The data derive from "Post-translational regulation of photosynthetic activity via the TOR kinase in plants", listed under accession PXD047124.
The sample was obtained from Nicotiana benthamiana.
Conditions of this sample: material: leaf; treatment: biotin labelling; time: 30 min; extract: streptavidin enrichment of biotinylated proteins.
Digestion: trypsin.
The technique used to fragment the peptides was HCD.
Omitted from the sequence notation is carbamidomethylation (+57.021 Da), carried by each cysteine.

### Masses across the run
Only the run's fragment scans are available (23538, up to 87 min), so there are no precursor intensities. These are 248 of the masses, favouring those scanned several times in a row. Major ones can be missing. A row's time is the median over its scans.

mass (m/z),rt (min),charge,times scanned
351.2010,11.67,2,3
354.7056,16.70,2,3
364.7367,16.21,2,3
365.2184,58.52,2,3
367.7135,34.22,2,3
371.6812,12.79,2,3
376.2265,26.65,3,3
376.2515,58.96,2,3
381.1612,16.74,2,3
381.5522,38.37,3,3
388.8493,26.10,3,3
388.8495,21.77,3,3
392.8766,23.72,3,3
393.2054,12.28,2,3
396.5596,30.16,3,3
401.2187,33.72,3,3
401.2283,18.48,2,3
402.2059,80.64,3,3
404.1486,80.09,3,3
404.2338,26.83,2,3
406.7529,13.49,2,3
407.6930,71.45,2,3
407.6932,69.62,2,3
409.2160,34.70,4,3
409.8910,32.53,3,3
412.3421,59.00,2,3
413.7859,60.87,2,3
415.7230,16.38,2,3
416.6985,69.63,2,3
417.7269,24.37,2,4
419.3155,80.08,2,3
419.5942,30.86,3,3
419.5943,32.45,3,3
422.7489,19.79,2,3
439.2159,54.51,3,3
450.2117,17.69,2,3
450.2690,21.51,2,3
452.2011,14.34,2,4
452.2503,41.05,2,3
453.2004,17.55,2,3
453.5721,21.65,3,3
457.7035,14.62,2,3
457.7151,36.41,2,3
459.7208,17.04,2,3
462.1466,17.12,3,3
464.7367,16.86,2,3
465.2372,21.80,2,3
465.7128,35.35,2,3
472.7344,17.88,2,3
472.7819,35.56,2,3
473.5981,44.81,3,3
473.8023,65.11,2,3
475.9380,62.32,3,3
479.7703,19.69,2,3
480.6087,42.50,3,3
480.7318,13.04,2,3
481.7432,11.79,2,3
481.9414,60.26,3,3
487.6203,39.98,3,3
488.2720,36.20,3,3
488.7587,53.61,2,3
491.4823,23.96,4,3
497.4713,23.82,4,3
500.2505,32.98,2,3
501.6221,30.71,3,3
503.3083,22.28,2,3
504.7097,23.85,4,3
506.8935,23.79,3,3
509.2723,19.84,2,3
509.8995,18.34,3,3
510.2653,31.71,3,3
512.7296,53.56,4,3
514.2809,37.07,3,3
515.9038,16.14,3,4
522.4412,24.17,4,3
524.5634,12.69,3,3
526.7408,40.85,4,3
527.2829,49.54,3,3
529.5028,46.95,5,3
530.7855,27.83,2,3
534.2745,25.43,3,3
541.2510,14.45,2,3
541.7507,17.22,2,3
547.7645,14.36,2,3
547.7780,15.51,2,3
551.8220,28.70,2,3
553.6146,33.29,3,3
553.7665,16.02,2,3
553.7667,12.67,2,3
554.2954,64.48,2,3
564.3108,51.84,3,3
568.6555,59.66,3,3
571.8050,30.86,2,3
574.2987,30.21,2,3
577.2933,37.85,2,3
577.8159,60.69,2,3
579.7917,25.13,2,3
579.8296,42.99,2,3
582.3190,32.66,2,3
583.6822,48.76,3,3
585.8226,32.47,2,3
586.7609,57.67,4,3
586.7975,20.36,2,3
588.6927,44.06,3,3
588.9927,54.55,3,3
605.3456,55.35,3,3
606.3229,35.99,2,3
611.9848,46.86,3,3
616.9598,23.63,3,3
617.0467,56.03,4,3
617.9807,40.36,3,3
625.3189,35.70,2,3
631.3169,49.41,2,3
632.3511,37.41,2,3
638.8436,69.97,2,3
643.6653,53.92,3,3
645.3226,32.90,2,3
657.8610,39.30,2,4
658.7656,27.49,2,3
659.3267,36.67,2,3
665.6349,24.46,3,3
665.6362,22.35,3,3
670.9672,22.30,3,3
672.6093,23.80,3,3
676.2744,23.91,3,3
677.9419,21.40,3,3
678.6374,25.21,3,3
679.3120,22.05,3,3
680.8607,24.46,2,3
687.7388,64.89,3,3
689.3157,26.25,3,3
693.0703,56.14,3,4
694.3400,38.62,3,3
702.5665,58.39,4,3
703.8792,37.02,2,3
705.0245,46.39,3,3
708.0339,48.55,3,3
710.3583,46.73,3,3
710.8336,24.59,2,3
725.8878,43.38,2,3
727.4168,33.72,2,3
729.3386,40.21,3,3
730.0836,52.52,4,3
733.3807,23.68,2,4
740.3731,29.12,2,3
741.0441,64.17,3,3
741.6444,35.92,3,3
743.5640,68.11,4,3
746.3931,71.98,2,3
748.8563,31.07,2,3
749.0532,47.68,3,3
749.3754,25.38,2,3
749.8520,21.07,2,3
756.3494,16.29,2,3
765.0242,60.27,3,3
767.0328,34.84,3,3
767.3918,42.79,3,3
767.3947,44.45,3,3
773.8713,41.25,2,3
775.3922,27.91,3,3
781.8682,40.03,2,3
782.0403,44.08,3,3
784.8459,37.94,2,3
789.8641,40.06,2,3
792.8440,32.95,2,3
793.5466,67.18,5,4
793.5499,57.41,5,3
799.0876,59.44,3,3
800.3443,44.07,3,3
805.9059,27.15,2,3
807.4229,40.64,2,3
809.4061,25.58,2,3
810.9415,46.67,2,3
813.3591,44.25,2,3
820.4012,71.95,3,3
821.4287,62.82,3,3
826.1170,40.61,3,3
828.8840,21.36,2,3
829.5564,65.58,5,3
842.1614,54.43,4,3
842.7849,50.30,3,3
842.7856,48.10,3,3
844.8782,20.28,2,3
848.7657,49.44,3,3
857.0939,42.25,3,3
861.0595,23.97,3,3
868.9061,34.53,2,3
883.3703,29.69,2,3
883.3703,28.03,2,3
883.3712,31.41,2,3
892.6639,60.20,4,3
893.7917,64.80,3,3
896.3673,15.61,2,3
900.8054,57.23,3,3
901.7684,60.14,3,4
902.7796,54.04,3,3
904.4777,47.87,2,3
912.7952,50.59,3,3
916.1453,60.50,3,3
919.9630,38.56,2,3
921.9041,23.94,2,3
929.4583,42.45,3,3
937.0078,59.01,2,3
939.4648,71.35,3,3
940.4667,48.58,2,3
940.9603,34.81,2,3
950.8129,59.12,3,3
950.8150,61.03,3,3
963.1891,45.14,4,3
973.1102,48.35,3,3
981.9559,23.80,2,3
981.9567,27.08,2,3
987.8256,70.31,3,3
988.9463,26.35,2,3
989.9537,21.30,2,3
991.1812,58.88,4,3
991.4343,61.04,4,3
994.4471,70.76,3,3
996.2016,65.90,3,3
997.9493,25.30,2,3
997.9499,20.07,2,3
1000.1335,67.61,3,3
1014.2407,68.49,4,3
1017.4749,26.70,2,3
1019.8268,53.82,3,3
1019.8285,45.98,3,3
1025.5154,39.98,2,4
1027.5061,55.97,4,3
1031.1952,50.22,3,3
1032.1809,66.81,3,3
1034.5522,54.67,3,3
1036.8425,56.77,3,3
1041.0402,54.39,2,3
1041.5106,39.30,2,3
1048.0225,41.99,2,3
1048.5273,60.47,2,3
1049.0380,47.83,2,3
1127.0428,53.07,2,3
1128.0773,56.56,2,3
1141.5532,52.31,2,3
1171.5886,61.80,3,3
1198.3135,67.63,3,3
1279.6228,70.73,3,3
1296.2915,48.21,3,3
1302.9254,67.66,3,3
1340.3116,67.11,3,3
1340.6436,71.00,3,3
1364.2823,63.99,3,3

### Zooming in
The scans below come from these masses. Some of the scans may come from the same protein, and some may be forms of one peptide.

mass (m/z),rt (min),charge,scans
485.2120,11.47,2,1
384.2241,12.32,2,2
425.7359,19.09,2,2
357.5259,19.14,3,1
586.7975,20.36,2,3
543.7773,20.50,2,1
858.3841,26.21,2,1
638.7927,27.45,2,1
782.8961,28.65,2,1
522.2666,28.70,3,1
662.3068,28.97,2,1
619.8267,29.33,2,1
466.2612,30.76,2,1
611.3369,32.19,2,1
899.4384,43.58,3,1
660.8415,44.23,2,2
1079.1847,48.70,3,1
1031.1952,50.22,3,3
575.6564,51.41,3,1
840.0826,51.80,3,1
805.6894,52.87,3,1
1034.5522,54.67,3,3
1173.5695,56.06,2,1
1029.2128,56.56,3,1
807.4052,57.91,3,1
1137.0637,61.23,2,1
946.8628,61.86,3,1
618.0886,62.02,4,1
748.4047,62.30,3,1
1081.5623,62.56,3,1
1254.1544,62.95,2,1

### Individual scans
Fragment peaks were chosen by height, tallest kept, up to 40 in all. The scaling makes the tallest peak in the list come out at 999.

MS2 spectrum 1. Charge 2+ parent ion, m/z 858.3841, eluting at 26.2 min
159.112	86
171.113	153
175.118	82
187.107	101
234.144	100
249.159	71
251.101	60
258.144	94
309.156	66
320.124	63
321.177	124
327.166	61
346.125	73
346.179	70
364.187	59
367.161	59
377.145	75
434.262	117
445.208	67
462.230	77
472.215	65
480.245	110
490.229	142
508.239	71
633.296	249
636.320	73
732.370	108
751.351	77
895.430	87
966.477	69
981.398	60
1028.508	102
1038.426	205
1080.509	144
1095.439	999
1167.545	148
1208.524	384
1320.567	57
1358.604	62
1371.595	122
Peptide call: LGSSYLGGDDDSDLSSK
Certainty: 99%
From: a variant or close relative of Methyltransferase (LOC104210738, A0A1U7UUX8, Nicotiana sylvestris)
Annotation:
234.14 → y2 +SK
321.18 → y3 +S
434.26 → y4 +L
636.32 → y6 +SD
751.35 → y7 +D
981.40 → y9 +DD
1038.43 → y10 +G
1095.44 → y11 +G
1208.52 → y12 +L
1371.60 → y13 +Y
171.11 → b2 +LG
258.14 → b3 +S
508.24 → b5 +SY
327.17 → b4-H2O
490.23 → b5-H2O
480.25 → a5
251.10 → internal SY
346.18 → internal SYL-H2O
364.19 → internal SYL

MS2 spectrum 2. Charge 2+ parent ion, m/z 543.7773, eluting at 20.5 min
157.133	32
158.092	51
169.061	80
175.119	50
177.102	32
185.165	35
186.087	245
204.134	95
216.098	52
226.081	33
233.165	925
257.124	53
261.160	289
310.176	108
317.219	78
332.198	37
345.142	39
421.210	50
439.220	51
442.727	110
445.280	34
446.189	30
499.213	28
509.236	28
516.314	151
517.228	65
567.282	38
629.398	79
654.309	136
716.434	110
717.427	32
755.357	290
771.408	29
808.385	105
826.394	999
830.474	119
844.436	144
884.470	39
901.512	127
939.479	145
Peptide call: FLATSQEYK
Certainty: 99%
From: Glycine cleavage system P protein (LOC107783010, A0A1S3Z4R3, Nicotiana tabacum)
Annotation:
310.18 → y2 +YK
439.22 → y3 +E
567.28 → y4 +Q
654.31 → y5 +S
755.36 → y6 +T
826.39 → y7 +A
939.48 → y8 +L
261.16 → b2 +FL
332.20 → b3 +A
421.21 → y3-H2O
808.39 → y7-H2O
233.17 → a2
216.10 → internal SQ
345.14 → internal SQE
446.19 → internal TSQE

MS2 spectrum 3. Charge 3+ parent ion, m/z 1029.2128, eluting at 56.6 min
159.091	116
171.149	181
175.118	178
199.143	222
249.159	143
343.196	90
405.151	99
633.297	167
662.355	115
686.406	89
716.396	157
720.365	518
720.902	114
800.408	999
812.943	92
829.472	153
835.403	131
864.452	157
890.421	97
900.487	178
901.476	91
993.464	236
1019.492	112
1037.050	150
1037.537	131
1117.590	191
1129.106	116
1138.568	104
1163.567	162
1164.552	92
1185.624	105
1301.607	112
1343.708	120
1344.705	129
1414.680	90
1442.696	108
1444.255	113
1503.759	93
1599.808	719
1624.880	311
Peptide call: VVMASDLLALTMLKPPGEFGADIVVGSAQR
Certainty: 90%
From: Glycine cleavage system P protein (LOC107783010, A0A1S3Z4R3, Nicotiana tabacum)
Annotation:
175.12 → y1 +R
716.40 → y7
1599.81 → y16
800.41 → y16++
864.45 → y17++ +K
1037.05 → y20++ +TML
1444.26 → y28++
199.14 → b2 +VV
900.49 → b9
1185.62 → b23++
171.15 → a2
343.20 → internal VVGS

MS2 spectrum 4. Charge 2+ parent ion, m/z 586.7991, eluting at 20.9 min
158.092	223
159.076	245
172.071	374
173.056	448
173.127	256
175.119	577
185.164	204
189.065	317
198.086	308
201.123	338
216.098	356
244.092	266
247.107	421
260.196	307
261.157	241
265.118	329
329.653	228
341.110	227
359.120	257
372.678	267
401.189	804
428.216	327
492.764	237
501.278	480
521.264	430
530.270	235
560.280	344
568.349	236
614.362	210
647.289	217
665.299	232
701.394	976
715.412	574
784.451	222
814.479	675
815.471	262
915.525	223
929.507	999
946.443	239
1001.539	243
Peptide call: GN[Deamidated]ADINNNVLK
Certainty: 95%
From: Glycine cleavage system P protein (LOC107783010, A0A1S3Z4R3, Nicotiana tabacum)
Annotation:
260.20 → y2 +LK
701.39 → y6
814.48 → y7 +I
929.51 → y8 +D
173.06 → b2 +GN[Deamidated]
244.09 → b3 +A
359.12 → b4 +D
341.11 → b4-H2O
216.10 → a3

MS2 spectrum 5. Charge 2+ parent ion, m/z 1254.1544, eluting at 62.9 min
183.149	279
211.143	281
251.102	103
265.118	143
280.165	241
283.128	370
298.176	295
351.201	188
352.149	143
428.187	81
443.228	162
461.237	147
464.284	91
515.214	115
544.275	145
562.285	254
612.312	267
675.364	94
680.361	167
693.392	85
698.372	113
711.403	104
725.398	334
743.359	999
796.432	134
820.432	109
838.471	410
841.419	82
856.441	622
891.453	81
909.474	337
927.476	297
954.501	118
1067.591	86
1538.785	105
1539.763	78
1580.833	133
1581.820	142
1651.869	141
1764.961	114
Peptide call: SEPLGTISAAPWGSALILPISYTY
Certainty: 90%
From: Glycine cleavage system P protein (LOC107783010, A0A1S3Z4R3, Nicotiana tabacum)
Annotation:
283.13 → y2 +TY
743.36 → y6
1580.83 → y14
698.37 → b7
856.44 → b9 +SA
927.48 → b10 +A
1538.79 → b16
1651.87 → b17 +I
1764.96 → b18 +L
265.12 → y2-H2O
428.19 → y3-H2O
515.21 → y4-H2O
680.36 → b7-H2O
909.47 → b10-H2O
183.15 → internal PL-CO
211.14 → internal PL
251.10 → internal SY
280.17 → internal PIS-H2O
298.18 → internal PIS
352.15 → internal SYT
461.24 → internal PISY
562.29 → internal PISYT
612.31 → internal PWGSAL

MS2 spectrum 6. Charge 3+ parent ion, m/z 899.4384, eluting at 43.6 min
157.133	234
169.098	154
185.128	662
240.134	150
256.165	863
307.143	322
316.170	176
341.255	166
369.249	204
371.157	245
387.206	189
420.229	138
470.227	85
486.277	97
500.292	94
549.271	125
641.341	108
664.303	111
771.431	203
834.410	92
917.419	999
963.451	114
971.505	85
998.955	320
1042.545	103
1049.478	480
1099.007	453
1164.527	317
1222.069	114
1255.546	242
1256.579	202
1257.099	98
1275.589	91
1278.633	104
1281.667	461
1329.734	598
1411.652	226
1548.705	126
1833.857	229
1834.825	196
Peptide call: LAALMVTYPSTHGVYEEGIDEICK
Certainty: 99%
From: Glycine cleavage system P protein (LOC107783010, A0A1S3Z4R3, Nicotiana tabacum)
Annotation:
307.14 → y2 +CK
420.23 → y3 +I
549.27 → y4 +E
664.30 → y5 +D
834.41 → y7 +GI
963.45 → y8 +E
1255.55 → y10 +YE
1411.65 → y12 +GV
1548.71 → y13 +H
1833.86 → y16 +PST
917.42 → y16++
998.96 → y17++ +Y
1049.48 → y18++ +T
1099.01 → y19++ +V
1164.53 → y20++ +M
1256.58 → y22++ +AL
185.13 → b2 +LA
256.17 → b3 +A
369.25 → b4 +L
500.29 → b5 +M
1275.59 → b23++
157.13 → a2
341.26 → a4
316.17 → internal ALM
387.21 → internal AALM

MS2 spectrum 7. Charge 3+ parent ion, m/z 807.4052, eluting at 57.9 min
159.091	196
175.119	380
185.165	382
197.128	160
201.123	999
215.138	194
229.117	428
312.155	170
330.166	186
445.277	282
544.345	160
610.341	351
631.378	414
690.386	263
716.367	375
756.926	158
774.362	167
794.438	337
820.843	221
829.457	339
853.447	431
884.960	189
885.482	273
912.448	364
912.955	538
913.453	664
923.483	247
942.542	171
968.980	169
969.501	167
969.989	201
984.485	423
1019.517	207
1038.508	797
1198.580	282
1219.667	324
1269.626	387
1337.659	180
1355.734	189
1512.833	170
Peptide call: KGYEVLYMVDAIDEYSVGQLK
Certainty: 99%
From: Heat shock cognate protein 80-like (LOC104215281, A0A1U7VN87, Nicotiana sylvestris)
Annotation:
445.28 → y4
544.35 → y5 +V
631.38 → y6 +S
794.44 → y7 +Y
923.48 → y8 +E
1038.51 → y9 +D
1337.66 → y12 +DAI
690.39 → b6
853.45 → b7 +Y
984.49 → b8 +M
1198.58 → b10 +VD
1269.63 → b11 +A
913.45 → y16-H2O++

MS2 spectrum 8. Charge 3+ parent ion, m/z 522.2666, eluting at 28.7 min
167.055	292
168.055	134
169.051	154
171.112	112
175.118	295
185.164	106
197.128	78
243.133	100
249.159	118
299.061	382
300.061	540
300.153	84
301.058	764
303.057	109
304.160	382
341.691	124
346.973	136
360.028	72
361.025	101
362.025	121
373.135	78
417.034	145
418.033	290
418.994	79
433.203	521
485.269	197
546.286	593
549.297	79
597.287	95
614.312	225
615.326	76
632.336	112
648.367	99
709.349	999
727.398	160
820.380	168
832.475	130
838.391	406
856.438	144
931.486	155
Peptide call: LKEDQLEYLEER
Certainty: 99%
From: Heat shock cognate protein 80-like (LOC104215281, A0A1U7VN87, Nicotiana sylvestris)
Annotation:
175.12 → y1 +R
304.16 → y2 +E
433.20 → y3 +E
546.29 → y4 +L
709.35 → y5 +Y
838.39 → y6 +E
614.31 → b5
727.40 → b6 +L
856.44 → b7 +E
820.38 → y6-H2O
597.29 → b5-NH3
243.13 → internal LE
373.14 → internal EDQ

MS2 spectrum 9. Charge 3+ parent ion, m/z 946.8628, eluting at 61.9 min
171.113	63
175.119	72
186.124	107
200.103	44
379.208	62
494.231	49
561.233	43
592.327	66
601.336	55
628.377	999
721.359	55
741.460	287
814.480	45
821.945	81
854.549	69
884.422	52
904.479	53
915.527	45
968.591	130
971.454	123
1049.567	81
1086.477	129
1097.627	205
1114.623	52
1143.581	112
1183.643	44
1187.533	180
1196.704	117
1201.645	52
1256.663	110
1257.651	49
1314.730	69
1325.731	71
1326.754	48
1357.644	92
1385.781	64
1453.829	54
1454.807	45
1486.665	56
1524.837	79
Peptide call: ALGKPVTFTAQSIAQEVENLIPSGLVR
Certainty: 99%
From: Glycine cleavage system P protein (LOC107783010, A0A1S3Z4R3, Nicotiana tabacum)
Annotation:
175.12 → y1 +R
628.38 → y6
741.46 → y7 +I
854.55 → y8 +L
968.59 → y9 +N
1097.63 → y10 +E
1196.70 → y11 +V
1325.73 → y12 +E
1524.84 → y14 +AQ
814.48 → b8
915.53 → b9 +T
1114.62 → b11 +AQ
1201.65 → b12 +S
601.34 → b12++
1314.73 → b13 +I
1385.78 → b14 +A
821.95 → b16++ +QE
1049.57 → b20++
1183.64 → b12-H2O
592.33 → b12-H2O++
171.11 → internal LG
186.12 → internal GK
200.10 → internal AQ

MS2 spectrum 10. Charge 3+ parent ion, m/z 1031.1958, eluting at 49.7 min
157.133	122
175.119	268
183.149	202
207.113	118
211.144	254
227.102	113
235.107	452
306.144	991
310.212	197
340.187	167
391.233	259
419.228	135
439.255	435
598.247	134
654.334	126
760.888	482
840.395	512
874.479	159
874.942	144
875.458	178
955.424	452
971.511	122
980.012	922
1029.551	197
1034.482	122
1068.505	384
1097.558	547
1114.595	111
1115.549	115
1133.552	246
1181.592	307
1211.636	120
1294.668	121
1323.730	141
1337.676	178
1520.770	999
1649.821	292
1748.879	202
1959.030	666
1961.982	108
Peptide call: no reliable match
A peptide near this m/z would explain some peaks: YAAISQDNGLVPIVEPEILLDGEHNIDR (3+, m/z 1030.86): y1 175.12, b2 235.11, b3 306.14, b4 419.23, y5 654.33, y7 840.40, y8 955.42, y9 1068.51, y10 1181.59, y11 1294.67, y13 1520.77, y14 1649.82, y15 1748.88, y17 1959.03

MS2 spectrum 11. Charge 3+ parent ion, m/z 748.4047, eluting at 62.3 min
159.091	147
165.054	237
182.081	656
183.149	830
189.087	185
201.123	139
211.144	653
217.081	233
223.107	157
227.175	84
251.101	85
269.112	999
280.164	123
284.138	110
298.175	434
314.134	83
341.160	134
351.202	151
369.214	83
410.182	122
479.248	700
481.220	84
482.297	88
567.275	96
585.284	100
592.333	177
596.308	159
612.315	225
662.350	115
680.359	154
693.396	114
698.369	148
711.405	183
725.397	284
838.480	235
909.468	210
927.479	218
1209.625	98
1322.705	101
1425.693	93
Relative to scan 5, this peptide measures about 264.10 Da lighter. Shared peaks include scan 5's b7 and b10. Shifted by that mass: that scan's y6 to 479.25 (y4 here).
Peptide call: SEPLGTISAAPWGSALILPISY
Certainty: 90%
From: Glycine cleavage system P protein (LOC107783010, A0A1S3Z4R3, Nicotiana tabacum)
Annotation:
182.08 → y1 +Y
269.11 → y2 +S
479.25 → y4 +PI
592.33 → y5 +L
217.08 → b2 +SE
314.13 → b3 +P
585.28 → b6 +LGT
698.37 → b7 +I
927.48 → b10 +SAA
1425.69 → b15
251.10 → y2-H2O
567.28 → b6-H2O
680.36 → b7-H2O
909.47 → b10-H2O
189.09 → a2
183.15 → internal PL-CO
201.12 → internal IS
211.14 → internal PL
227.18 → internal LI
280.16 → internal PIS-H2O
284.14 → internal PW
298.18 → internal PIS
341.16 → internal PWG
369.21 → internal PLGT
482.30 → internal PLGTI
612.32 → internal PWGSAL
159.09 → imm. W

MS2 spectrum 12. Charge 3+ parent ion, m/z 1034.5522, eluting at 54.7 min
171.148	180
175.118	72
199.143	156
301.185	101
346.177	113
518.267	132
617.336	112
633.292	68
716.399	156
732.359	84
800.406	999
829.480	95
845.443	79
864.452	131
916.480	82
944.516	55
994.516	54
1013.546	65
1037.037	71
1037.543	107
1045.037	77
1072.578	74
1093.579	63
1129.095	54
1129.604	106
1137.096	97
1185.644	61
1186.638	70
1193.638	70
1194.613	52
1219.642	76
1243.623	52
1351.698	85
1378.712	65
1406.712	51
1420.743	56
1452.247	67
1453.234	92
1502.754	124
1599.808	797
Compared with scan 3, the neutral mass is about 16.02 Da heavier. Recurring here: that scan's b2, y1, y7, y16, y16++, y17++ and y20++. Shifted by that mass, divided by the ion's charge: that scan's b23++ to 1193.64, y28++ to 1452.25.
Peptide call: VVM[Oxidation]ASDLLALTMLKPPGEFGADIVVGSAQR
Certainty: 99%
From: Glycine cleavage system P protein (LOC107783010, A0A1S3Z4R3, Nicotiana tabacum)
Annotation:
175.12 → y1 +R
518.27 → y5
617.34 → y6 +V
716.40 → y7 +V
829.48 → y8 +I
944.52 → y9 +D
1072.58 → y11 +GA
1219.64 → y12 +F
1502.75 → y15 +PGE
1599.81 → y16 +P
800.41 → y16++
864.45 → y17++ +K
1037.04 → y20++ +TML
1093.58 → y21++ +L
1129.10 → y22++ +A
1185.64 → y23++ +L
1378.71 → y27++
1452.25 → y28++ +M[Oxidation]
199.14 → b2 +VV
346.18 → b3 +M[Oxidation]
732.36 → b7
845.44 → b8 +L
916.48 → b9 +A
1193.64 → b23++
1243.62 → b12-H2O
171.15 → a2
1037.54 → y20++ M+1
1129.60 → y22++ M+1

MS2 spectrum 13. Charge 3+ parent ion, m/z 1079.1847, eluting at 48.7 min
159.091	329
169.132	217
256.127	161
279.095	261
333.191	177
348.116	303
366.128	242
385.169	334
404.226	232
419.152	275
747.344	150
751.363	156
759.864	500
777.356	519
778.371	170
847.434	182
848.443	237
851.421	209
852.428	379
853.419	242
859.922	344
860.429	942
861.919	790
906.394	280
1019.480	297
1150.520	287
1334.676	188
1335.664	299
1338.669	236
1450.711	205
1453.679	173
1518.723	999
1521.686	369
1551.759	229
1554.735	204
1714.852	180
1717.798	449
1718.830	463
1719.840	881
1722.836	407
Peptide call: LIDYGFHGPTM[Oxidation]SWPVPGTLMIEPTESESK
Certainty: 60%
From: Glycine cleavage system P protein (LOC107783010, A0A1S3Z4R3, Nicotiana tabacum), if the peptide is right
Annotation:
777.36 → y7
906.39 → y8 +E
1019.48 → y9 +I
1150.52 → y10 +M
1518.72 → y14
759.86 → y14++
1714.85 → y16 +PV
1521.69 → b13
1717.80 → b15 +PV
1554.74 → b14-CH4SO
256.13 → internal GPT
159.09 → imm. W

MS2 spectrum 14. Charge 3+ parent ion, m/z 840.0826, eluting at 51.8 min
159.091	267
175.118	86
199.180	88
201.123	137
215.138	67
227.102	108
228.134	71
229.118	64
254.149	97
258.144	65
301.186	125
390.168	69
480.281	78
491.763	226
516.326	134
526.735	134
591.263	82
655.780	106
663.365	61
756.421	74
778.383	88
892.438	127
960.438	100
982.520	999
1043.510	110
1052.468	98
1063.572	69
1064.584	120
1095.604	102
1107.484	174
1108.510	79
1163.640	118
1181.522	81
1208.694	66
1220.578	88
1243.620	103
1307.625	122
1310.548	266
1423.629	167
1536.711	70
Peptide call: RVFIM[Oxidation]DNCEELIPEYLSFVK
Certainty: 99%
From: Heat shock cognate protein 80-like (LOC104215281, A0A1U7VN87, Nicotiana sylvestris)
Annotation:
480.28 → y4
756.42 → y6 +YL
982.52 → y8 +PE
491.76 → y8++
1095.60 → y9 +I
1208.69 → y10 +L
516.33 → b4
663.37 → b5 +M[Oxidation]
778.38 → b6 +D
892.44 → b7 +N
1052.47 → b8 +C
526.74 → b8++
1181.52 → b9 +E
591.26 → b9++
1310.55 → b10 +E
655.78 → b10++
1423.63 → b11 +L
1536.71 → b12 +I
201.12 → internal LS
227.10 → internal PE
390.17 → internal PEY

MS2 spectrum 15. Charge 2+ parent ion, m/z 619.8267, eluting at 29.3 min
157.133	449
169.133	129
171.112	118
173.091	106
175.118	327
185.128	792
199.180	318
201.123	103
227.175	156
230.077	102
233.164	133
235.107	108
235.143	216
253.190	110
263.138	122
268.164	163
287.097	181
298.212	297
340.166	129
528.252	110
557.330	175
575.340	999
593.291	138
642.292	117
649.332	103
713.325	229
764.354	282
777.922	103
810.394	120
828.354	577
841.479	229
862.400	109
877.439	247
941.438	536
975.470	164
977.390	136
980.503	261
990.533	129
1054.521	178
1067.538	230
Peptide call: IAILN[Deamidated]ANYM[Oxidation]AK
Certainty: 99%
From: Glycine cleavage system P protein (LOC107783010, A0A1S3Z4R3, Nicotiana tabacum)
Annotation:
528.25 → y4
642.29 → y5 +N
713.33 → y6 +A
828.35 → y7 +N[Deamidated]
941.44 → y8 +L
1054.52 → y9 +I
185.13 → b2 +IA
298.21 → b3 +I
201.12 → y2-NH3
649.33 → y6-CH4SO
764.35 → y7-CH4SO
877.44 → y8-CH4SO
157.13 → a2

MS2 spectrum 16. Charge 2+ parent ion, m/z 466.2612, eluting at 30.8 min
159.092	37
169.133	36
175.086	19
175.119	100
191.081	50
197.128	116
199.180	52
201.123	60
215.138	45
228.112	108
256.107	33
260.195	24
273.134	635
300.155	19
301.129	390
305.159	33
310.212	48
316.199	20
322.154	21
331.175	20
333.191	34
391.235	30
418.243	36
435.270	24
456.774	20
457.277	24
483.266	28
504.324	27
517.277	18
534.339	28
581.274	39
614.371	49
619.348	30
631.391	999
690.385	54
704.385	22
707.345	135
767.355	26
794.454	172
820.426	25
Peptide call: HYPVLFR
Certainty: 99%
From: Glycine cleavage system P protein (LOC107783010, A0A1S3Z4R3, Nicotiana tabacum)
Annotation:
175.12 → y1 +R
435.27 → y3 +LF
534.34 → y4 +V
631.39 → y5 +P
316.20 → y5++
794.45 → y6 +Y
301.13 → b2 +HY
305.16 → y2-NH3
418.24 → y3-NH3
614.37 → y5-NH3
273.13 → a2
169.13 → internal PV-CO
197.13 → internal PV
310.21 → internal PVL
457.28 → internal PVLF

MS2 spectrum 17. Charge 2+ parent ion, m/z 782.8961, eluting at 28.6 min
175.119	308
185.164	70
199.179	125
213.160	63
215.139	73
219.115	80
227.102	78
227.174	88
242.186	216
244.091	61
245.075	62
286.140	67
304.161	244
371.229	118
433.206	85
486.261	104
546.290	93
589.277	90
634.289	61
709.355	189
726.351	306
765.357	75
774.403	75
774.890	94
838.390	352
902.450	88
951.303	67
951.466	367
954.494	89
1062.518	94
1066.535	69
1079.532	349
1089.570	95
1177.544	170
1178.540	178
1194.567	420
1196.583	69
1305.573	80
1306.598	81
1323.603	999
Same neutral mass as scan 8, at another charge and at about the same time. The peaks in common include scan 8's y1, y2, y3, y4, y5 and y6.
Peptide call: LKEDQLEYLEER
Certainty: 99%
From: Heat shock cognate protein 80-like (LOC104215281, A0A1U7VN87, Nicotiana sylvestris)
Annotation:
175.12 → y1 +R
304.16 → y2 +E
433.21 → y3 +E
546.29 → y4 +L
709.36 → y5 +Y
838.39 → y6 +E
951.47 → y7 +L
1079.53 → y8 +Q
1194.57 → y9 +D
1323.60 → y10 +E
726.35 → y11++ +K
242.19 → b2 +LK
371.23 → b3 +E
486.26 → b4 +D
1062.52 → y8-NH3
1177.54 → y9-NH3
589.28 → y9-NH3++
1305.57 → y10-H2O
1306.60 → y10-NH3
244.09 → internal DQ
245.08 → internal ED
1178.54 → y9-NH3 M+1

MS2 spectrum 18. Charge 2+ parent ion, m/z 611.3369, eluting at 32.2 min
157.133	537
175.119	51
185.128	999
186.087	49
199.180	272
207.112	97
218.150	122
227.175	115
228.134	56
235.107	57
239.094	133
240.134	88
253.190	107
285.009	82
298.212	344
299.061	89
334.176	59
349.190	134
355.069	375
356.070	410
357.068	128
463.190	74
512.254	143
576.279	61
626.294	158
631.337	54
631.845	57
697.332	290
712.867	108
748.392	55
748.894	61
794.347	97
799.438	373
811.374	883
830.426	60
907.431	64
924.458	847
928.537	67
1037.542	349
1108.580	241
Against scan 15, this peptide measures about 16.98 Da lighter. The peaks in common include scan 15's b2 and b3. Moved by the same mass: scan 15's y7 to 811.37, y8 to 924.46, y9 to 1037.54.
Peptide call: IAILNANYMAK
Certainty: 99%
From: Glycine cleavage system P protein (LOC107783010, A0A1S3Z4R3, Nicotiana tabacum)
Annotation:
218.15 → y2 +AK
349.19 → y3 +M
512.25 → y4 +Y
626.29 → y5 +N
697.33 → y6 +A
811.37 → y7 +N
924.46 → y8 +L
1037.54 → y9 +I
1108.58 → y10 +A
185.13 → b2 +IA
298.21 → b3 +I
794.35 → y7-NH3
907.43 → y8-NH3
157.13 → a2
186.09 → internal NA
199.18 → internal IL-CO
227.18 → internal IL
228.13 → internal LN
463.19 → internal NANY

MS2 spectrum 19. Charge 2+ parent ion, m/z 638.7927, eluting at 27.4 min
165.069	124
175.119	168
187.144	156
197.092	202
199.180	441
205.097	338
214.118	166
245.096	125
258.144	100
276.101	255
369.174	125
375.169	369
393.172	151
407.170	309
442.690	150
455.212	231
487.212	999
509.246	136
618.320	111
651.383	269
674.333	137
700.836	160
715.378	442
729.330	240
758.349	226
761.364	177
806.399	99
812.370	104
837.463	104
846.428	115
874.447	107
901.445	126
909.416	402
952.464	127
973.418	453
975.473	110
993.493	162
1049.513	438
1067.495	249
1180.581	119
Peptide call: FGVPM[Oxidation]GYGGPHAA
Certainty: 75%
From: Glycine cleavage system P protein (LOC107783010, A0A1S3Z4R3, Nicotiana tabacum), if the peptide is right
Annotation:
509.25 → y6
729.33 → y8 +GY
973.42 → y10 +PM[Oxidation]
487.21 → y10++
205.10 → b2 +FG
812.37 → y9-CH4SO
909.42 → y10-CH4SO
455.21 → y10-CH4SO++
761.36 → b8-CH4SO
375.17 → internal YGGP

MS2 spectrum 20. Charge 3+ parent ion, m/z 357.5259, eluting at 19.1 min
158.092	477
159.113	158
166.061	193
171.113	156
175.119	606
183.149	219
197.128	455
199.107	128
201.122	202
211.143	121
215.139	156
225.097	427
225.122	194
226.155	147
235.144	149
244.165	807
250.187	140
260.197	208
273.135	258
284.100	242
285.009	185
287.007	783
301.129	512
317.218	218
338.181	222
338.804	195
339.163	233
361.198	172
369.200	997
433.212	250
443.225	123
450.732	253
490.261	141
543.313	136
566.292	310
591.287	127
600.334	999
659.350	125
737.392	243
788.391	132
Peptide call: AVYHGPEGLK
Certainty: 99%
From: Glycine cleavage system P protein (LOC107783010, A0A1S3Z4R3, Nicotiana tabacum)
Annotation:
260.20 → y2 +LK
317.22 → y3 +G
159.11 → y3++
543.31 → y5 +PE
600.33 → y6 +G
737.39 → y7 +H
369.20 → y7++
450.73 → y8++ +Y
171.11 → b2 +AV

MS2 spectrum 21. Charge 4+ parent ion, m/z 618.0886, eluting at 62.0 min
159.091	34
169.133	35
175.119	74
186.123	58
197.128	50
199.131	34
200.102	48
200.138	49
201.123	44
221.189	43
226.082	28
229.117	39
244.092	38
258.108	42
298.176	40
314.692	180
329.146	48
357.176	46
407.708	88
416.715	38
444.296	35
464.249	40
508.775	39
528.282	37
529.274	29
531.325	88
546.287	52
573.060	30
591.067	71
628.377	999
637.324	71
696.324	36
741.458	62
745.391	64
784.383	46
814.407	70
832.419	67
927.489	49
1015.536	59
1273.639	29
Relative to scan 9, this peptide measures about 369.24 Da lighter. Shared peaks include that scan's y1, y6 and y7. Moved by the same mass: scan 9's b9 to 546.29 (b5 here), b11 to 745.39 (b7 here), b12 to 832.42 (b8 here).
Peptide call: PVTFTAQSIAQEVENLIPSGLVR
Certainty: 99%
From: Glycine cleavage system P protein (LOC107783010, A0A1S3Z4R3, Nicotiana tabacum)
Annotation:
175.12 → y1 +R
444.30 → y4 +GLV
531.33 → y5 +S
628.38 → y6 +P
314.69 → y6++
741.46 → y7 +I
197.13 → b2 +PV
298.18 → b3 +T
546.29 → b5 +FT
745.39 → b7 +AQ
832.42 → b8 +S
1273.64 → b12
528.28 → b5-H2O
814.41 → b8-H2O
927.49 → b9-H2O
169.13 → a2
200.10 → internal AQ
201.12 → internal VT
226.08 → internal EN-H2O
229.12 → internal EV
244.09 → internal EN
258.11 → internal QE
329.15 → internal AQE
357.18 → internal QEV

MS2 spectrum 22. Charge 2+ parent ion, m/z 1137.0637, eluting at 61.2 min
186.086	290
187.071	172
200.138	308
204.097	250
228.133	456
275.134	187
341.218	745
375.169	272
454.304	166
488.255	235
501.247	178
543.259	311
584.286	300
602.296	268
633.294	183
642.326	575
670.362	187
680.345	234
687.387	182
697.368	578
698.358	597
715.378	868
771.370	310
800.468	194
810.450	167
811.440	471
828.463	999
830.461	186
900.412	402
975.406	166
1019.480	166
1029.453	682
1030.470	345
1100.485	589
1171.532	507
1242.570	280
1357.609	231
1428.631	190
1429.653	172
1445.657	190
Peptide call: NLICTLLPVSQMVEEEAAANA
Certainty: 90%
From: Glycine cleavage system P protein (LOC107783010, A0A1S3Z4R3, Nicotiana tabacum)
Annotation:
204.10 → y2 +NA
275.13 → y3 +A
1445.66 → y14
228.13 → b2 +NL
341.22 → b3 +I
501.25 → b4 +C
602.30 → b5 +T
715.38 → b6 +L
828.46 → b7 +L
186.09 → y2-H2O
187.07 → y2-NH3
1428.63 → y14-NH3
584.29 → b5-H2O
697.37 → b6-H2O
698.36 → b6-NH3
810.45 → b7-H2O
811.44 → b7-NH3
200.14 → a2
687.39 → a6
800.47 → a7
375.17 → internal ICT
488.26 → internal LICT
543.26 → internal PVSQM
642.33 → internal PVSQMV

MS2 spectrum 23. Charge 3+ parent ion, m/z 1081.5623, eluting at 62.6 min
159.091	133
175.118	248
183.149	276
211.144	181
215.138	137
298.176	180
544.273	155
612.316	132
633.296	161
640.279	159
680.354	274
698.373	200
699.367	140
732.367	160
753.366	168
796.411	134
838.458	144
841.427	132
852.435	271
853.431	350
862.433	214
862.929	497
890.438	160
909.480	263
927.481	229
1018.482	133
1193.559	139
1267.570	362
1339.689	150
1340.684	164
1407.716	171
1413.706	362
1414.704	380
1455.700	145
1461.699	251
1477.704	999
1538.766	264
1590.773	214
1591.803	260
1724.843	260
Peptide call: SEPLGTISAAPWGSALILPISYTYIAM[Oxidation]MGSK picked at isotope +1
Certainty: 45%
Alternative assignments: SEPLGTISAAPWGSALILPISYTYIAMM[Oxidation]GSK picked at isotope +1 (45%)
Positional isomers that this scan does not fully resolve.
From: Glycine cleavage system P protein (LOC107783010, A0A1S3Z4R3, Nicotiana tabacum)
Annotation for the leading candidate:
640.28 → y6
753.37 → y7 +I
1267.57 → y11
1477.70 → y13 +PI
1590.77 → y14 +L
852.44 → y15++ +I
698.37 → b7
927.48 → b10 +SAA
1538.77 → b16
1413.71 → y13-CH4SO
680.35 → b7-H2O
909.48 → b10-H2O
1407.72 → b15-H2O
298.18 → internal PIS
612.32 → internal PWGSAL
159.09 → imm. W
1414.70 → y13-CH4SO M+1

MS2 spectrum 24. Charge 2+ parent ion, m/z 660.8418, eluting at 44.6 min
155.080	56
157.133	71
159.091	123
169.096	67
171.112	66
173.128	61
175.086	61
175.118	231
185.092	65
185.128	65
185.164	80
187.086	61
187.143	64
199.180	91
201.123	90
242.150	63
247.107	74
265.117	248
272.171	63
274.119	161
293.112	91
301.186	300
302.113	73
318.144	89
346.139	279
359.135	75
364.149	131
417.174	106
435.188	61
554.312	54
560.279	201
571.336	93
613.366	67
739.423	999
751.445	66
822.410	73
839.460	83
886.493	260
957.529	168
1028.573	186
Peptide call: EYAAFPAPWLR
Certainty: 99%
From: Glycine cleavage system P protein (LOC107783010, A0A1S3Z4R3, Nicotiana tabacum)
Annotation:
175.12 → y1 +R
571.34 → y4 +PWL
739.42 → y6 +PA
886.49 → y7 +F
957.53 → y8 +A
1028.57 → y9 +A
293.11 → b2 +EY
364.15 → b3 +A
435.19 → b4 +A
554.31 → y4-NH3
346.14 → b3-H2O
417.17 → b4-H2O
265.12 → a2
169.10 → internal PA
159.09 → imm. W

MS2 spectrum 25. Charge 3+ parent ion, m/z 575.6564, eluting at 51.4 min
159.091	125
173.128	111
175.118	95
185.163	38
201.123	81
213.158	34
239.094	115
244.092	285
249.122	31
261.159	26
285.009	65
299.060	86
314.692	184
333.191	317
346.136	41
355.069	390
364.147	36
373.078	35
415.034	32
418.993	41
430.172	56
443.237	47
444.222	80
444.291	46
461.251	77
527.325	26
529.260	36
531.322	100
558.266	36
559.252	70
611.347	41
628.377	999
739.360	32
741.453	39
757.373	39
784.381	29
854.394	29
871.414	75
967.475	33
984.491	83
Relative to scan 21, this peptide measures about 744.38 Da lighter. The peaks in common include that scan's y1, y4, y5, y6, y6++ and y7. Moved by the same mass: that scan's b12 to 529.26 (b5 here).
Peptide call: SIAQEVENLIPSGLVR
Certainty: 99%
From: Glycine cleavage system P protein (LOC107783010, A0A1S3Z4R3, Nicotiana tabacum)
Annotation:
175.12 → y1 +R
444.29 → y4 +GLV
531.32 → y5 +S
628.38 → y6 +P
314.69 → y6++
741.45 → y7 +I
201.12 → b2 +SI
529.26 → b5 +AQE
757.37 → b7 +VE
871.41 → b8 +N
984.49 → b9 +L
611.35 → y6-NH3
739.36 → b7-H2O
854.39 → b8-NH3
967.48 → b9-NH3
173.13 → a2
185.16 → internal LV-CO
213.16 → internal LV
244.09 → internal EN

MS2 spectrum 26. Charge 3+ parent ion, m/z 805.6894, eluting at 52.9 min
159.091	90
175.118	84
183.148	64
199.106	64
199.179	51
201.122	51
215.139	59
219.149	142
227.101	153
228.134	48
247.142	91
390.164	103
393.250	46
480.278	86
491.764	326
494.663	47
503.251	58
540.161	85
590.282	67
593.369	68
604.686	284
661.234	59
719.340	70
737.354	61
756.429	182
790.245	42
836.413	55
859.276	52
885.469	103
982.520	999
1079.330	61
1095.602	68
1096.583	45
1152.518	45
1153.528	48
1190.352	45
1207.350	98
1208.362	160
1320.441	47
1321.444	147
Compared with scan 14, this peptide measures about 103.18 Da lighter. Recurring here: that scan's y4, y6, y8, y8++ and y9. Moved by the same mass: scan 14's b10 to 1207.35 (b9 here), b11 to 1320.44 (b10 here).
Peptide call: VFIM[Oxidation]DNCEELIPEYLSFVK + an iron(III) ion in place of three protons (+52.911 Da) (site open)
Certainty: 90%
From: Heat shock cognate protein 80-like (LOC104215281, A0A1U7VN87, Nicotiana sylvestris)
Annotation:
393.25 → y3 +FVK
480.28 → y4 +S
593.37 → y5 +L
756.43 → y6 +Y
885.47 → y7 +E
982.52 → y8 +P
491.76 → y8++
1095.60 → y9 +I
247.14 → b2 +VF
1207.35 → b9
1320.44 → b10 +L
1190.35 → b9-NH3
219.15 → a2
199.11 → internal PE-CO
201.12 → internal LS
227.10 → internal PE
390.16 → internal PEY
503.25 → internal IPEY
590.28 → internal PEYLS

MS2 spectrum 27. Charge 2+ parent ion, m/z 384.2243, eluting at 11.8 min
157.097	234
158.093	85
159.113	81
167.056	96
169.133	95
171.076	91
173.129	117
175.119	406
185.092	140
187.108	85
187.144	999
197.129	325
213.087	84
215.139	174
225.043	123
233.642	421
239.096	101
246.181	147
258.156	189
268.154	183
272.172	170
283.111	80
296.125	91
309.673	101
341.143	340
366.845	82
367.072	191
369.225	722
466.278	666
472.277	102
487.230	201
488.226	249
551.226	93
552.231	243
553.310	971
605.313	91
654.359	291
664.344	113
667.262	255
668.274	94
Peptide call: LTSPPPR
Certainty: 50%
Alternative assignments: ITSPPPR (50%)
These differ only by I and L, which have the same mass.
From: Methyltransferase (LOC104210738, A0A1U7UUX8, Nicotiana sylvestris)
Annotation for the leading candidate:
175.12 → y1 +R
272.17 → y2 +P
369.23 → y3 +P
466.28 → y4 +P
233.64 → y4++
553.31 → y5 +S
654.36 → y6 +T
215.14 → b2 +LT
158.09 → y1-NH3
268.15 → y5-H2O++
197.13 → b2-H2O
187.14 → a2
157.10 → internal SP-CO
185.09 → internal SP

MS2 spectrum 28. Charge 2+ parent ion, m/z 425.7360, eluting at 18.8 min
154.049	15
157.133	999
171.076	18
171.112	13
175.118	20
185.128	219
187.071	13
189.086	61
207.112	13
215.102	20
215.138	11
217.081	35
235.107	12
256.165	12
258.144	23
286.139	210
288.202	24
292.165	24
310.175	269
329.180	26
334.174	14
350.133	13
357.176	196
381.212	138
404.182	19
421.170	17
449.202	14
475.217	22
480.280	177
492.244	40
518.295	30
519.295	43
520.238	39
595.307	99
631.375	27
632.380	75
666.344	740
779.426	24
Peptide call: AIADVAYK
Certainty: 99%
From: Glycine cleavage system P protein (LOC107783010, A0A1S3Z4R3, Nicotiana tabacum)
Annotation:
310.18 → y2 +YK
381.21 → y3 +A
480.28 → y4 +V
595.31 → y5 +D
666.34 → y6 +A
779.43 → y7 +I
185.13 → b2 +AI
256.17 → b3 +A
292.17 → y2-H2O
157.13 → a2
171.11 → internal VA
187.07 → internal AD
207.11 → internal AY-CO
215.10 → internal DV
235.11 → internal AY
286.14 → internal ADV
334.17 → internal VAY
357.18 → internal ADVA
449.20 → internal DVAY

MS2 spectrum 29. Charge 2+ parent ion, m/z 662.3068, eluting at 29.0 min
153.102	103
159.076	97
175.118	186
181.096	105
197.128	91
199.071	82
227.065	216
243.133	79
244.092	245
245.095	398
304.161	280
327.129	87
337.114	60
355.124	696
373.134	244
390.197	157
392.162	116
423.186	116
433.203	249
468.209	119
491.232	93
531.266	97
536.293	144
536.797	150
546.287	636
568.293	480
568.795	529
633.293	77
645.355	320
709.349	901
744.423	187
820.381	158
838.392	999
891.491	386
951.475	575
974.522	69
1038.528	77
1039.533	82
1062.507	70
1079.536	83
Compared with scan 17, this peptide measures about 241.18 Da lighter. Recurring here: scan 17's y1, y2, y3, y4, y5, y6, y7 and y8.
Peptide call: EDQLEYLEER
Certainty: 99%
From: Heat shock cognate protein 80-like (LOC104215281, A0A1U7VN87, Nicotiana sylvestris)
Annotation:
175.12 → y1 +R
304.16 → y2 +E
433.20 → y3 +E
546.29 → y4 +L
709.35 → y5 +Y
838.39 → y6 +E
951.48 → y7 +L
1079.54 → y8 +Q
373.13 → b3 +EDQ
820.38 → y6-H2O
1062.51 → y8-NH3
531.27 → y8-H2O++
227.07 → b2-H2O
355.12 → b3-H2O
468.21 → b4-H2O
243.13 → internal LE
244.09 → internal DQ
Probable co-eluting peptide: DAPM[Oxidation]FVVGVNEK (2+, m/z 661.33): y3 390.20, y6 645.36, y7 744.42, y8 891.49, y9 1038.53

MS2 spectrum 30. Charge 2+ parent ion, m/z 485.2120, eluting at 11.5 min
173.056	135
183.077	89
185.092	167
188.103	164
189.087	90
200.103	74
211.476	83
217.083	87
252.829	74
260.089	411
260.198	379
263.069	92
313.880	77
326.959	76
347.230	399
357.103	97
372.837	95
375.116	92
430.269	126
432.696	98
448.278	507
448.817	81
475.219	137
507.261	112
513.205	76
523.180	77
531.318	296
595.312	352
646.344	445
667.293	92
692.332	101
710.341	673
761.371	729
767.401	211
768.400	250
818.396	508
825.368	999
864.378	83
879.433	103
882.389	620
Peptide call: SGDDM[Oxidation]TSLK
Certainty: 99%
From: a variant or close relative of Heat shock cognate protein 80-like (LOC104215281, A0A1U7VN87, Nicotiana sylvestris)
Annotation:
260.20 → y2 +LK
347.23 → y3 +S
448.28 → y4 +T
595.31 → y5 +M[Oxidation]
710.34 → y6 +D
825.37 → y7 +D
882.39 → y8 +G
260.09 → b3 +SGD
375.12 → b4 +D
430.27 → y4-H2O
531.32 → y5-CH4SO
646.34 → y6-CH4SO
692.33 → y6-H2O
761.37 → y7-CH4SO
818.40 → y8-CH4SO
864.38 → y8-H2O
432.70 → y8-H2O++
357.10 → b4-H2O
173.06 → internal GD
189.09 → internal TS
263.07 → internal DM[Oxidation]

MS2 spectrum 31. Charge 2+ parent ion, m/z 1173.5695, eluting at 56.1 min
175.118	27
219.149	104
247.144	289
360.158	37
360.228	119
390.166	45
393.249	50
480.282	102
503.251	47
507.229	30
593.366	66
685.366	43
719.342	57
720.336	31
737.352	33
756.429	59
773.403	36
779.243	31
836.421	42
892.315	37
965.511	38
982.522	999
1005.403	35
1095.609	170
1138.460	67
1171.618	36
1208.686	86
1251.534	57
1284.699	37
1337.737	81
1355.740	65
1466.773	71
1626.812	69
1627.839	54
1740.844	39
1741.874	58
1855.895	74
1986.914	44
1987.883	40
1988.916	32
Compared with scan 26, the neutral mass is about 68.92 Da lighter. Shared peaks include scan 26's b2, y3, y4, y5, y6, y8 and y9. Moved by the same mass: that scan's b10 to 1251.53.
Peptide call: VFIMDNCEELIPEYLSFVK
Certainty: 99%
From: Heat shock cognate protein 80-like (LOC104215281, A0A1U7VN87, Nicotiana sylvestris)
Annotation:
393.25 → y3 +FVK
480.28 → y4 +S
593.37 → y5 +L
756.43 → y6 +Y
982.52 → y8 +PE
1095.61 → y9 +I
1208.69 → y10 +L
1337.74 → y11 +E
1466.77 → y12 +E
1626.81 → y13 +C
1740.84 → y14 +N
1855.90 → y15 +D
1986.91 → y16 +M
247.14 → b2 +VF
360.23 → b3 +I
720.34 → b6 +MDN
1138.46 → b9 +CEE
1251.53 → b10 +L
219.15 → a2
360.16 → internal IMD
390.17 → internal PEY
503.25 → internal IPEY
507.23 → internal FIMD
737.35 → internal PEYLSF

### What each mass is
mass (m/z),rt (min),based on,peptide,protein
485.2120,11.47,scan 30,SGDDM[Oxidation]TSLK,a variant or close relative of Heat shock cognate protein 80-like (A0A1U7VN87)
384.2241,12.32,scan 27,LTSPPPR (I or L uncertain),Methyltransferase (A0A1U7UUX8)
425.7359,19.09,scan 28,AIADVAYK,Glycine cleavage system P protein (A0A1S3Z4R3)
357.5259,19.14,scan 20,AVYHGPEGLK,Glycine cleavage system P protein (A0A1S3Z4R3)
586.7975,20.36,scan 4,GN[Deamidated]ADINNNVLK,Glycine cleavage system P protein (A0A1S3Z4R3)
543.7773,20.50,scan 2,FLATSQEYK,Glycine cleavage system P protein (A0A1S3Z4R3)
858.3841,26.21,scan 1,LGSSYLGGDDDSDLSSK,a variant or close relative of Methyltransferase (A0A1U7UUX8)
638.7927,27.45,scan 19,FGVPM[Oxidation]GYGGPHAA (uncertain),"Glycine cleavage system P protein (A0A1S3Z4R3), if the peptide is right"
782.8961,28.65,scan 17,LKEDQLEYLEER,Heat shock cognate protein 80-like (A0A1U7VN87)
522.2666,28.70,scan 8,LKEDQLEYLEER,Heat shock cognate protein 80-like (A0A1U7VN87)
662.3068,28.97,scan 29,EDQLEYLEER,Heat shock cognate protein 80-like (A0A1U7VN87)
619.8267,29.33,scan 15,IAILN[Deamidated]ANYM[Oxidation]AK,Glycine cleavage system P protein (A0A1S3Z4R3)
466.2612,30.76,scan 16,HYPVLFR,Glycine cleavage system P protein (A0A1S3Z4R3)
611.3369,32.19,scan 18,IAILNANYMAK,Glycine cleavage system P protein (A0A1S3Z4R3)
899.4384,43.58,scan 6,LAALMVTYPSTHGVYEEGIDEICK,Glycine cleavage system P protein (A0A1S3Z4R3)
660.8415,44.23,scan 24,EYAAFPAPWLR,Glycine cleavage system P protein (A0A1S3Z4R3)
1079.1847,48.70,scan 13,LIDYGFHGPTM[Oxidation]SWPVPGTLMIEPTESESK (uncertain),"Glycine cleavage system P protein (A0A1S3Z4R3), if the peptide is right"
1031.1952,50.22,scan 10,unlabelled,-
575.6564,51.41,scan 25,SIAQEVENLIPSGLVR,Glycine cleavage system P protein (A0A1S3Z4R3)
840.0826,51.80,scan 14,RVFIM[Oxidation]DNCEELIPEYLSFVK,Heat shock cognate protein 80-like (A0A1U7VN87)
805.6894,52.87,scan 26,"VFIM[Oxidation]DNCEELIPEYLSFVK, carrying an iron(III) ion in place of three protons (+52.911 Da) at an undetermined site",Heat shock cognate protein 80-like (A0A1U7VN87)
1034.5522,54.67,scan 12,VVM[Oxidation]ASDLLALTMLKPPGEFGADIVVGSAQR,Glycine cleavage system P protein (A0A1S3Z4R3)
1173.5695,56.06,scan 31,VFIMDNCEELIPEYLSFVK,Heat shock cognate protein 80-like (A0A1U7VN87)
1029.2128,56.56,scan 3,VVMASDLLALTMLKPPGEFGADIVVGSAQR,Glycine cleavage system P protein (A0A1S3Z4R3)
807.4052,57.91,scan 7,KGYEVLYMVDAIDEYSVGQLK,Heat shock cognate protein 80-like (A0A1U7VN87)
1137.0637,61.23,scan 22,NLICTLLPVSQMVEEEAAANA,Glycine cleavage system P protein (A0A1S3Z4R3)
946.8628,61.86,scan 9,ALGKPVTFTAQSIAQEVENLIPSGLVR,Glycine cleavage system P protein (A0A1S3Z4R3)
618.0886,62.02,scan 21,PVTFTAQSIAQEVENLIPSGLVR,Glycine cleavage system P protein (A0A1S3Z4R3)
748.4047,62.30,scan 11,SEPLGTISAAPWGSALILPISY,Glycine cleavage system P protein (A0A1S3Z4R3)
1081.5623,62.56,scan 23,SEPLGTISAAPWGSALILPISYTYIAM[Oxidation]MGSK picked at isotope +1 (site uncertain),Glycine cleavage system P protein (A0A1S3Z4R3)
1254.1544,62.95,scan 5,SEPLGTISAAPWGSALILPISYTY,Glycine cleavage system P protein (A0A1S3Z4R3)

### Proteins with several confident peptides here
- Scans 1 and 27: 2 peptides of Methyltransferase (LOC104210738, A0A1U7UUX8, Nicotiana sylvestris) or of its close relatives.
- Scans 2, 3, 4, 5, 6, 9, 11, 12, 15, 16, 18, 20, 21, 22, 23, 24, 25 and 28: 16 peptides of Glycine cleavage system P protein (LOC107783010, A0A1S3Z4R3, Nicotiana tabacum). These scans cover residues 317-346, 360-368, 423-432, 475-482, 516-542, 719-742, 824-854, 862-872, 877-883, 966-976, 997-1007 and 1026-1046 of its 1046 residues. Scans 13 and 19 may belong here too.
- Scans 7, 8, 14, 17, 26, 29, 30 and 31: 6 peptides of Heat shock cognate protein 80-like (LOC104215281, A0A1U7VN87, Nicotiana sylvestris) or of its close relatives.